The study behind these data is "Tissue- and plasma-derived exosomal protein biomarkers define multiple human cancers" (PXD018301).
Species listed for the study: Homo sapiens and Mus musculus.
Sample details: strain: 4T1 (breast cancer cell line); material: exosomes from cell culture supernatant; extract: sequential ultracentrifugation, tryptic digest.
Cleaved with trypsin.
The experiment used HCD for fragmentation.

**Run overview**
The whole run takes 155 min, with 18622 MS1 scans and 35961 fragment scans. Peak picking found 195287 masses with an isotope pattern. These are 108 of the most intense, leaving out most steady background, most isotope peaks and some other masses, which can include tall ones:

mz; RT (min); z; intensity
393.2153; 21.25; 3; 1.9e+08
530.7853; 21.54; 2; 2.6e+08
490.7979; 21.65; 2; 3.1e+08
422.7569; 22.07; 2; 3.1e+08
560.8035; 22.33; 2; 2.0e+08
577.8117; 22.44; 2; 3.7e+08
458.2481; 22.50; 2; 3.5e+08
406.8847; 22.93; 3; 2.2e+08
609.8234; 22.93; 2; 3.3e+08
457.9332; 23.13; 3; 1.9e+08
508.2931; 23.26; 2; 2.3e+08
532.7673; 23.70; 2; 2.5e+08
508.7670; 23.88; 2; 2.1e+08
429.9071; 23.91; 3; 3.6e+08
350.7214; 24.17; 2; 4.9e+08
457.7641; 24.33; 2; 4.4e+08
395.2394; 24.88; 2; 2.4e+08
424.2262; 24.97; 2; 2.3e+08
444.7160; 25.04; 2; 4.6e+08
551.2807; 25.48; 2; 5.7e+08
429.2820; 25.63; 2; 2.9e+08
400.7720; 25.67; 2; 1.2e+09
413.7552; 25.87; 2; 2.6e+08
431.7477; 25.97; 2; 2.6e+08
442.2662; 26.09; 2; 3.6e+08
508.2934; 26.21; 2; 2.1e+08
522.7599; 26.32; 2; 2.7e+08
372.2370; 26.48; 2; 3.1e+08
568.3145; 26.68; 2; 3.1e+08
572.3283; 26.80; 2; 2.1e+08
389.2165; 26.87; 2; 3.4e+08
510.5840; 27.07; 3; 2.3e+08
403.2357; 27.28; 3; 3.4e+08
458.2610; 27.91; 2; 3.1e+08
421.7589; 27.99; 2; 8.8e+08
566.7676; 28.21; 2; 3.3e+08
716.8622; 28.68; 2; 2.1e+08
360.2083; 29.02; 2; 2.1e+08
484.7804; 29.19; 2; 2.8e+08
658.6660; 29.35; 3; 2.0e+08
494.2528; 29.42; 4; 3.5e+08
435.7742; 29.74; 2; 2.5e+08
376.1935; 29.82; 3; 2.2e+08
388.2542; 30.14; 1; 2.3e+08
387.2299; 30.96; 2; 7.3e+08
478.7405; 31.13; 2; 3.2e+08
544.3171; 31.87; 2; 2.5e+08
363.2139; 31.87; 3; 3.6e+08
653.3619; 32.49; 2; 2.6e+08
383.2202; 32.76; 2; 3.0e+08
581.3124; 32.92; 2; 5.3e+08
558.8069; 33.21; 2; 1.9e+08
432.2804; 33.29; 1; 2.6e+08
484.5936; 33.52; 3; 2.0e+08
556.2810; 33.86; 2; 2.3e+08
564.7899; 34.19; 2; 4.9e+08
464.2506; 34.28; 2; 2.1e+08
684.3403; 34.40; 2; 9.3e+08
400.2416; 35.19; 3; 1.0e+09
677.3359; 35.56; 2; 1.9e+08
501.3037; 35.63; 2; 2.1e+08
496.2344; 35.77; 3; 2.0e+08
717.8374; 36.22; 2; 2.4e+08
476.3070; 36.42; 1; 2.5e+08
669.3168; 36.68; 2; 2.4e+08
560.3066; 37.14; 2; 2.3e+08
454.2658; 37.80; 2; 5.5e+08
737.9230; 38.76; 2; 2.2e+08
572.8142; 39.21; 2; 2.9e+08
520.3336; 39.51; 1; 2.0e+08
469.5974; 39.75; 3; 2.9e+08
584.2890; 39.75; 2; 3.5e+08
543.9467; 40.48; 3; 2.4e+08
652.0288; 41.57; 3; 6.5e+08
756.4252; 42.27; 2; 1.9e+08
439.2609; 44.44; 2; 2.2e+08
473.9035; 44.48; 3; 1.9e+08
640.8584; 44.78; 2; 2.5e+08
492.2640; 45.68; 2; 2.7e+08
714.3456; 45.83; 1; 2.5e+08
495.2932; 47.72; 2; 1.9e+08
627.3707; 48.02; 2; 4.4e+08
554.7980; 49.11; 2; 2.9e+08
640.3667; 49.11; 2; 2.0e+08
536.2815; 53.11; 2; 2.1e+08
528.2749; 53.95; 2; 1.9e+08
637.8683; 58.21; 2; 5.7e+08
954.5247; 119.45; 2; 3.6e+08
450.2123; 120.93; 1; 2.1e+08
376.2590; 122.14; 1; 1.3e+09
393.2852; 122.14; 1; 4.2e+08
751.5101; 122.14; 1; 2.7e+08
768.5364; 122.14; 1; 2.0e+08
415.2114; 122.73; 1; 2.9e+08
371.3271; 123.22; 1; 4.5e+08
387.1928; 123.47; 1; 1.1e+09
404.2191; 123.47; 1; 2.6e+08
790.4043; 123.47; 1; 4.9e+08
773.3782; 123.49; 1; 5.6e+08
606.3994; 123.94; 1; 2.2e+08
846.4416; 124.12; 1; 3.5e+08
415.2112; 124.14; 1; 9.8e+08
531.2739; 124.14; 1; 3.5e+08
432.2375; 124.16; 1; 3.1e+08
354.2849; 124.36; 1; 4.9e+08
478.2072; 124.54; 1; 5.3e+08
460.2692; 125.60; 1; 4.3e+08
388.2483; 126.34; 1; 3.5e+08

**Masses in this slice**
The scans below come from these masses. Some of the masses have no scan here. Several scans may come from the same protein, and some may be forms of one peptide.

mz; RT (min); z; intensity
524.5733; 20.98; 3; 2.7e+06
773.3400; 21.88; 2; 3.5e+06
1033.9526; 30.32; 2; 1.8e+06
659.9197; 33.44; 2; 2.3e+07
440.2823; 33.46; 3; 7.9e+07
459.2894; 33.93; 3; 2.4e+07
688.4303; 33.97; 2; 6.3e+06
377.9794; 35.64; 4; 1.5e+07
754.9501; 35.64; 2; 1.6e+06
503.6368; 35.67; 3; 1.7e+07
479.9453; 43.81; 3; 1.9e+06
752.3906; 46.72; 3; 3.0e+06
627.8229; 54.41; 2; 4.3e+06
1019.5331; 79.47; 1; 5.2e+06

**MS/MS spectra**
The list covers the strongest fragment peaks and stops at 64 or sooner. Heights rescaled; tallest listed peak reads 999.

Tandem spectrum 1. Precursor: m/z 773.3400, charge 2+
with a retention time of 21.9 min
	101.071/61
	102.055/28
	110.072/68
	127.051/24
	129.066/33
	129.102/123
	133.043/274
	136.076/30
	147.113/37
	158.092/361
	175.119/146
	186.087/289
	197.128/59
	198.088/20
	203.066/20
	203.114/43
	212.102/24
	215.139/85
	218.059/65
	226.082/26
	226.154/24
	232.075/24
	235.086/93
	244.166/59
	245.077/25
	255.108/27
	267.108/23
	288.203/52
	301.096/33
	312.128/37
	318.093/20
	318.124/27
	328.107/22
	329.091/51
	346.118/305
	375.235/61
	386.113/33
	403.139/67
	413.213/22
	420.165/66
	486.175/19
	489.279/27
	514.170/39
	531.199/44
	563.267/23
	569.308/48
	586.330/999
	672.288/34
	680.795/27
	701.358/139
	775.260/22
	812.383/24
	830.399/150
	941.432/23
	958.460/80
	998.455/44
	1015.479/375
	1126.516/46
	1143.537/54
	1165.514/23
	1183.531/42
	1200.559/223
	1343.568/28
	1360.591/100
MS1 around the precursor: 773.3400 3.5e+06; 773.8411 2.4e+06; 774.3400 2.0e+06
Plausible peptides:
* (cam)-GAC(cam)GQGQEDPNSLR	0.55
* anything else	0.45
Protein: Serine protease HTRA1 (Htra1, Q9R118), if the peptide is right
Annotation:
101.071 imm Q
102.055 imm E
133.043 imm C(cam)
158.092 a2
175.119 y1
186.087 b2
212.102 internal-PN
218.059 internal-C(cam)G
232.075 internal-AC(cam)
245.077 internal-ED
288.203 y2
318.124 a3
328.107 b3-H2O
346.118 b3
375.235 y3
403.139 b4
489.279 y4
514.170 b5-NH3
531.199 b5
563.267 y10-H2O++
569.308 y5-NH3
586.330 y5
672.288 y12-NH3++
680.795 y12++
701.358 y6
812.383 y7-H2O
830.399 y7
941.432 y8-NH3
958.460 y8
998.455 y9-NH3
1015.479 y9
1126.516 y10-NH3
1143.537 y10
1183.531 y11-NH3
1200.559 y11
1343.568 y12-NH3
1360.591 y12

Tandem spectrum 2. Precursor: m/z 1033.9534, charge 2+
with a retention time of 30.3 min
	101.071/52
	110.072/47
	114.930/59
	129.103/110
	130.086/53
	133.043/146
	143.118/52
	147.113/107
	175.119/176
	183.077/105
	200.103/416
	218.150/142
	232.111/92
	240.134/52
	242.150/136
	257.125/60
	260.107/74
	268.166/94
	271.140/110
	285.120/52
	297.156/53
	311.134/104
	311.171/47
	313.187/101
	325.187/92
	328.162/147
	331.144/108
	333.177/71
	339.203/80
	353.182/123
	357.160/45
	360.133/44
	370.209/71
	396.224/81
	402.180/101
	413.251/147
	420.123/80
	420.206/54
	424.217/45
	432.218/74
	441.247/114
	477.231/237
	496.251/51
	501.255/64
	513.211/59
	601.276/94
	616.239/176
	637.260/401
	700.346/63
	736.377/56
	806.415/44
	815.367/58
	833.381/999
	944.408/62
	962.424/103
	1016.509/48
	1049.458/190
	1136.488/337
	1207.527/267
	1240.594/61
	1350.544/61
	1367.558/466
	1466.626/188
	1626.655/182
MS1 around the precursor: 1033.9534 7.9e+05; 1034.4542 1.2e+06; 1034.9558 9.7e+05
Plausible peptides:
* AQAGLC(cam)VC(cam)ASSEPVC(cam)GSDAK	0.99
Protein: Serine protease HTRA1 (Htra1, Q9R118)
Annotation:
101.071 imm Q
129.103 y1-H2O
130.086 y1-NH3
133.043 imm C(cam)
147.113 y1
183.077 b2-NH3
200.103 b2
218.150 y2
232.111 internal-C(cam)V-CO
242.150 internal-AGL
257.125 internal-QAG
260.107 internal-C(cam)V
271.140 b3
311.134 b4-NH3
328.162 b4
331.144 internal-GLC(cam)
333.177 y3
357.160 internal-PVC(cam)
370.209 internal-QAGL
402.180 internal-AGLC(cam)
413.251 a5
420.206 y4
424.217 b5-NH3
441.247 b5
477.231 y5
601.276 b6
616.239 internal-PVC(cam)GSD
637.260 y6
700.346 b7
815.367 y8-H2O
833.381 y8
944.408 y9-H2O
962.424 y9
1049.458 y10
1136.488 y11
1207.527 y12
1367.558 y13
1466.626 y14
1626.655 y15

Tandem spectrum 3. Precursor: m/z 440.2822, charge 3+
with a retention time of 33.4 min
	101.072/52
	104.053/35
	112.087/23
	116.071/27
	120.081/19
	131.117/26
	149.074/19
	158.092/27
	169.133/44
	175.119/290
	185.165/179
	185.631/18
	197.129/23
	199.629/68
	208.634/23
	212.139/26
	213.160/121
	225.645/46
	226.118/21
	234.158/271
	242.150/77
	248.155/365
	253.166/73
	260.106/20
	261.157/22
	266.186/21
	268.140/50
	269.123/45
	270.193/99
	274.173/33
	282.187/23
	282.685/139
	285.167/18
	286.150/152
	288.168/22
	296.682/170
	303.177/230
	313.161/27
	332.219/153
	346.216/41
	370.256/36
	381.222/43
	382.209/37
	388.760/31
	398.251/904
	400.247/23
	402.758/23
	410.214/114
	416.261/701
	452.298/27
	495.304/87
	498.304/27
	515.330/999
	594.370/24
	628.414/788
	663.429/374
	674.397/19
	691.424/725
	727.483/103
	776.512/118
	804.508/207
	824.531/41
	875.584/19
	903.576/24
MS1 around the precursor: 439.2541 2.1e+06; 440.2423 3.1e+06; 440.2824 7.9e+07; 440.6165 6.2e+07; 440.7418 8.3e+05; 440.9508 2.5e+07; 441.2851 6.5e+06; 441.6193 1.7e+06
Plausible peptides:
* LRQPPVIVLQR	0.99
Protein: Serine protease HTRA1 (Htra1, Q9R118)
Annotation:
101.072 imm Q
112.087 imm R-NH3
158.092 y1-NH3
169.133 internal-PV-CO
175.119 y1
185.165 internal-VI-CO
197.129 internal-PV
199.629 b3++
208.634 y3++
213.160 internal-VI
226.118 internal-QP
242.150 internal-LQ
248.155 b4++
253.166 b2-NH3
270.193 b2
285.167 y2-H2O
286.150 y2-NH3
288.168 b5-NH3++
296.682 b5++
303.177 y2
346.216 b6++
370.256 a3
381.222 b3-NH3
398.251 b3
402.758 b7++
416.261 y3
495.304 b4
498.304 y4-NH3
515.330 y4
628.414 y5
663.429 a6
674.397 b6-NH3
691.424 b6
727.483 y6
776.512 a7
804.508 b7
824.531 y7
875.584 a8
903.576 b8

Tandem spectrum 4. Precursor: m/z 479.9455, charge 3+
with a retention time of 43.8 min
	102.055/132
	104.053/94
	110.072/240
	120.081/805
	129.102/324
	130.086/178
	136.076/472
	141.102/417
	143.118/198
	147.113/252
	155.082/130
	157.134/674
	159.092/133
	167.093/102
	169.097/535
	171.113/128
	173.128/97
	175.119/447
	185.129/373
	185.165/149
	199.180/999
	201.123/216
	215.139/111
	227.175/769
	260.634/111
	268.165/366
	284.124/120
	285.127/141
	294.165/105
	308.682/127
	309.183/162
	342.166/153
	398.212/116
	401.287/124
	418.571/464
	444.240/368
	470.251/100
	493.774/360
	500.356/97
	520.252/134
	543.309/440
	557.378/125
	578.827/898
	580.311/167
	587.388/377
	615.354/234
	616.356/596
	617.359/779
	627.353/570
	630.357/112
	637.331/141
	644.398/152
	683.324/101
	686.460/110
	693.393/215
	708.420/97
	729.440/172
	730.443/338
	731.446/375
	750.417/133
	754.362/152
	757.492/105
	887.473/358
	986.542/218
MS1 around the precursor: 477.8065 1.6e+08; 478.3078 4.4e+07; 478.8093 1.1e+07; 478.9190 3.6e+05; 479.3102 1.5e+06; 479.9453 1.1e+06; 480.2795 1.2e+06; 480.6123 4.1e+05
Plausible peptides:
* IAPAVVH(cam)IELYR	0.50
* IAPAVVHIE(cam)LYR	0.20
* anything else	0.30
Protein: Serine protease HTRA1 (Htra1, Q9R118), if the peptide is right
Annotation, taking the likeliest candidate:
102.055 imm E
110.072 imm H
136.076 imm Y
157.134 a2
175.119 y1
185.129 b2
268.165 internal-PAV
418.571 y10+++
444.240 y6++
493.774 y7++
543.309 y8++
578.827 y9++
580.311 y4
627.353 y10++
693.393 y5
887.473 y6
986.542 y7

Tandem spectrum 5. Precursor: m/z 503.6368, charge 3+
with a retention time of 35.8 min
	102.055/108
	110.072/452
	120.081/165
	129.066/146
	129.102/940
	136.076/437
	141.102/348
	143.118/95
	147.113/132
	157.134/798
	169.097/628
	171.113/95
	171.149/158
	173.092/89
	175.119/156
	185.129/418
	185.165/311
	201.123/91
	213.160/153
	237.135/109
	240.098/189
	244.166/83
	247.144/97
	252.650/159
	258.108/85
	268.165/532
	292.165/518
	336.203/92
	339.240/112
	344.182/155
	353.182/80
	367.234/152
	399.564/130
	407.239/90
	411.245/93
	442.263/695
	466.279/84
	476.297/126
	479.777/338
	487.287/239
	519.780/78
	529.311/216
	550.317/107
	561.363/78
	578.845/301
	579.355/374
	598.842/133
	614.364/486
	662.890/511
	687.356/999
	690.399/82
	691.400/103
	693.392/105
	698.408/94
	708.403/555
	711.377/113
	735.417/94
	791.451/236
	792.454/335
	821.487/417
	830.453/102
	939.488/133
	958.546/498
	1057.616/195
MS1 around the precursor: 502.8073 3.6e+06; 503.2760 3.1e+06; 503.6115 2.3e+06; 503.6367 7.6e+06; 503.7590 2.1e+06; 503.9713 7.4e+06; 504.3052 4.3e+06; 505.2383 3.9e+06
Plausible peptides:
* IAPAVVHIELYRK	0.99
Protein: Serine protease HTRA1 (Htra1, Q9R118)
Annotation:
102.055 imm E
110.072 imm H
129.102 y1-H2O
136.076 imm Y
147.113 y1
157.134 a2
185.129 b2
268.165 internal-PAV
336.203 internal-VVH
367.234 internal-PAVV
407.239 internal-AVVH
411.245 y6++
442.263 y11+++
466.279 y3
479.777 y7++
529.311 y8++
578.845 y9++
579.355 y4
614.364 y10++
662.890 y11++
690.399 y5-H2O
698.408 y12++
708.403 y5
821.487 y6
958.546 y7
1057.616 y8

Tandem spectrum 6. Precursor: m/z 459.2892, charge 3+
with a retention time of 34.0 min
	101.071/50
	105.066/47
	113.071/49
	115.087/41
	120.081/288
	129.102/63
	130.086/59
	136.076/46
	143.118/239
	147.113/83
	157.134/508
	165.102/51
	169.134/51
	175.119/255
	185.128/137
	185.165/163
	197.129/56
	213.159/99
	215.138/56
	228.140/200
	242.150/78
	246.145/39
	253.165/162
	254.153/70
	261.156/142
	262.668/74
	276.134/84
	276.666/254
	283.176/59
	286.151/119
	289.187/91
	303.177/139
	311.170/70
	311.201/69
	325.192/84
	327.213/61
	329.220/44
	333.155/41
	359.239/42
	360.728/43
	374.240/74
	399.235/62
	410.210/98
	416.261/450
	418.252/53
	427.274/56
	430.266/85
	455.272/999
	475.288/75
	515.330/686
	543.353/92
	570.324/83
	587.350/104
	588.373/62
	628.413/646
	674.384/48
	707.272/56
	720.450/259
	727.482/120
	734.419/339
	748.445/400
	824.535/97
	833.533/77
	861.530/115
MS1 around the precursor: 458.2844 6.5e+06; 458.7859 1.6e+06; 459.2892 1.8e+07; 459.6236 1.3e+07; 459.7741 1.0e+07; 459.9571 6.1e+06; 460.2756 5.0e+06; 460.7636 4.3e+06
Compared with scan 3, the neutral mass is about 57.02 Da heavier. Recurring here: scan 3's y1, y2, y3, y4, y5, y6 and y7. Shifted by that mass, divided by the ion's charge: scan 3's b2 to 327.213, b3 to 455.272, b3++ to 228.140, b4++ to 276.666, b5++ to 325.192.
Plausible peptides:
* (cam)-LRQPPVIVLQR	0.70
* anything else	0.30
Protein: Serine protease HTRA1 (Htra1, Q9R118), if the peptide is right
Annotation:
101.071 imm Q
143.118 a1
169.134 internal-PV-CO
175.119 y1
185.165 internal-VI-CO
197.129 internal-PV
213.159 internal-VI
228.140 b3++
242.150 internal-LQ
276.666 b4++
286.151 y2-NH3
303.177 y2
325.192 b5++
327.213 b2
399.235 y3-NH3
416.261 y3
427.274 a3
455.272 b3
515.330 y4
628.413 y5
720.450 a6
727.482 y6
748.445 b6
824.535 y7
833.533 a7
861.530 b7

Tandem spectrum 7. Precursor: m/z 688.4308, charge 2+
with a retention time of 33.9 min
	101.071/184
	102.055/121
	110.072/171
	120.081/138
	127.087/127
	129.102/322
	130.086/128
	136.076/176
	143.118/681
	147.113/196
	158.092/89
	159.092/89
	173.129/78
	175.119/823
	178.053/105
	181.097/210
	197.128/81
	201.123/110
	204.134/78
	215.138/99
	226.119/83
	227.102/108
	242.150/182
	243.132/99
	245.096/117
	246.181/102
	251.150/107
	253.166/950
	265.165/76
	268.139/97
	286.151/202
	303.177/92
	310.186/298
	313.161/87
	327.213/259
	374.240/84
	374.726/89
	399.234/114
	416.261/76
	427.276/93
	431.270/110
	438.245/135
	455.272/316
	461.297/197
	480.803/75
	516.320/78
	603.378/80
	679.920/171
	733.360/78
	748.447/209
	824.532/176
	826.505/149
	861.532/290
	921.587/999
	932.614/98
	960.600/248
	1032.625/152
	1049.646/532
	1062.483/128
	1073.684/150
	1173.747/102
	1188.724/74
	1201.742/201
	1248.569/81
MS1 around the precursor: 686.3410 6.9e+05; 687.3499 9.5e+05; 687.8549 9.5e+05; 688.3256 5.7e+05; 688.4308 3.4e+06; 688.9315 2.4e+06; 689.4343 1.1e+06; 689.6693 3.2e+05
Against scan 3, this peptide measures about 57.02 Da heavier. Shared peaks include scan 3's y1, y2, y3 and y7. Moved by the same mass, divided by the ion's charge: that scan's b2 to 327.213, b3 to 455.272, b6 to 748.447, b6++ to 374.726, b7 to 861.532.
Plausible peptides:
* (cam)-LRQPPVIVLQR	0.85
* anything else	0.15
Protein: Serine protease HTRA1 (Htra1, Q9R118)
Annotation:
101.071 imm Q
143.118 a1
158.092 y1-NH3
175.119 y1
197.128 internal-PV
226.119 internal-QP
242.150 internal-LQ
286.151 y2-NH3
303.177 y2
310.186 b2-NH3
327.213 b2
374.726 b6++
399.234 y3-NH3
416.261 y3
427.276 a3
431.270 b7++
438.245 b3-NH3
455.272 b3
461.297 y8++
480.803 b8++
603.378 y10++
679.920 precursor-NH3++
748.447 b6
824.532 y7
861.532 b7
921.587 y8
960.600 b8
1032.625 y9-NH3
1049.646 y9
1073.684 b9
1173.747 a10
1188.724 y10-NH3
1201.742 b10

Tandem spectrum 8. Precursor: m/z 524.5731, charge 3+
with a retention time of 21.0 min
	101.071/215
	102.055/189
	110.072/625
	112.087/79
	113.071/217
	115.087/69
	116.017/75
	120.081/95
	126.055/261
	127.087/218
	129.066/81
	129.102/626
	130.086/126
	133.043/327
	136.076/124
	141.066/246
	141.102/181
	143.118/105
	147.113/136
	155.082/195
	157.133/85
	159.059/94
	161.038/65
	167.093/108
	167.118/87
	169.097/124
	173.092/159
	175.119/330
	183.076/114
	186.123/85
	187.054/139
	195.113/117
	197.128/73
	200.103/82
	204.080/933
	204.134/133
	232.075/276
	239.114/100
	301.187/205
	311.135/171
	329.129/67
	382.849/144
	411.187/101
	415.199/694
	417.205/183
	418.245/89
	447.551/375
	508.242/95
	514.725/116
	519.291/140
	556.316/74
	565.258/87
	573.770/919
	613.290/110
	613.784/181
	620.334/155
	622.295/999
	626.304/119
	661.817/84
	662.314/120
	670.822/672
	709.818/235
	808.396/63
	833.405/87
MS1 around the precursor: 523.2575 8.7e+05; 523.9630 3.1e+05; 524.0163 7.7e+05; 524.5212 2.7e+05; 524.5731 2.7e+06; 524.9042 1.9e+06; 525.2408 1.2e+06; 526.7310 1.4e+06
Plausible peptides:
* C(cam)APPPTDC(cam)EGGRVR	0.90
Protein: Serine protease HTRA1 (Htra1, Q9R118)
Annotation:
102.055 imm E
112.087 imm R-NH3
133.043 a1
175.119 y1
204.080 a2
232.075 b2
329.129 b3
411.187 internal-PPTD
415.199 y11+++
417.205 y7++
447.551 y12+++
508.242 internal-PPPTD
565.258 y10-NH3++
573.770 y10++
613.290 y11-H2O++
613.784 y11-NH3++
622.295 y11++
661.817 y12-H2O++
662.314 y12-NH3++
670.822 y12++
833.405 y7

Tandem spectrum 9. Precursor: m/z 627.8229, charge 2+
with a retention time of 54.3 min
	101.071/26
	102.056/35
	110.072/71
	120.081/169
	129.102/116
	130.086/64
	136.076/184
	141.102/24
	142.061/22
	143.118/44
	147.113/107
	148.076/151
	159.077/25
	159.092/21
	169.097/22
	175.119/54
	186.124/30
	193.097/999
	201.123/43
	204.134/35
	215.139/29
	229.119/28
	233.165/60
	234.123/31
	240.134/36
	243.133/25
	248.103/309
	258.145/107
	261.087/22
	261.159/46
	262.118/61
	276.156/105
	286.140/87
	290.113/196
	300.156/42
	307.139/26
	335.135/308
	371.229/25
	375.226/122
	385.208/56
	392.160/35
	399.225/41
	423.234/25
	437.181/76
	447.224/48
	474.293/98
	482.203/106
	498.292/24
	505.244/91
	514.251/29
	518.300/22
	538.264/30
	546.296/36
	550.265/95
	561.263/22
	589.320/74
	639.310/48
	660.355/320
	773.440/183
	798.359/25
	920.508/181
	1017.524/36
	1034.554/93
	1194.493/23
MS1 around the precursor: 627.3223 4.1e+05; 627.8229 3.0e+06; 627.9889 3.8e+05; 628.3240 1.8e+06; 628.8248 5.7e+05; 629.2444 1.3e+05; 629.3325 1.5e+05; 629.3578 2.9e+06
Plausible peptides:
* (cam)-YNFIADVVEK	0.70
* anything else	0.30
Protein: Serine protease HTRA1 (Htra1, Q9R118) (or a close relative), if the peptide is right
Annotation:
102.056 imm E
120.081 imm F
129.102 y1-H2O
130.086 y1-NH3
136.076 imm Y
147.113 y1
193.097 a1
201.123 internal-VE-CO
229.119 internal-VE
233.165 internal-FI-CO
234.123 internal-NF-CO
258.145 y2-H2O
261.159 internal-FI
262.118 internal-NF
276.156 y2
286.140 internal-ADV
300.156 internal-IAD
307.139 a2
335.135 b2
375.226 y3
385.208 internal-ADVV
399.225 internal-IADV
447.224 internal-FIAD
474.293 y4
482.203 b3
589.320 y5
660.355 y6
773.440 y7
920.508 y8
1017.524 y9-NH3
1034.554 y9

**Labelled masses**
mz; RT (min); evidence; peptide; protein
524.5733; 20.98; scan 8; C(cam)APPPTDC(cam)EGGRVR; Htra1
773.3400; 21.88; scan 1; (cam)-GAC(cam)GQGQEDPNSLR (uncertain); Htra1, if the peptide is right
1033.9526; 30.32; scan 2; AQAGLC(cam)VC(cam)ASSEPVC(cam)GSDAK; Htra1
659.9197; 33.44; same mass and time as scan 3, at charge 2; LRQPPVIVLQR; Htra1
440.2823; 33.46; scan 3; LRQPPVIVLQR; Htra1
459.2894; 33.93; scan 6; (cam)-LRQPPVIVLQR (uncertain); Htra1, if the peptide is right
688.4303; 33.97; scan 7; (cam)-LRQPPVIVLQR; Htra1
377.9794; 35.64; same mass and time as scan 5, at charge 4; IAPAVVHIELYRK; Htra1
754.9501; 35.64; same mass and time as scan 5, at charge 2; IAPAVVHIELYRK; Htra1
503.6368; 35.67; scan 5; IAPAVVHIELYRK; Htra1
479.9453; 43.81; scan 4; IAPAVVH(cam)IELYR (uncertain); Htra1, if the peptide is right
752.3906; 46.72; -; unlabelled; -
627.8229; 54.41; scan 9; (cam)-YNFIADVVEK (uncertain); Htra1 (or a close relative), if the peptide is right
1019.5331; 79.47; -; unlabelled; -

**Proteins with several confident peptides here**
- Scans 2, 3, 5, 7 and 8: 4 peptides of Serine protease HTRA1 (Htra1, Q9R118). These scans cover residues 46-59, 105-124, 142-152 and 179-191 of its 480 residues. Scans 1, 4, 6 and 9 may belong here too.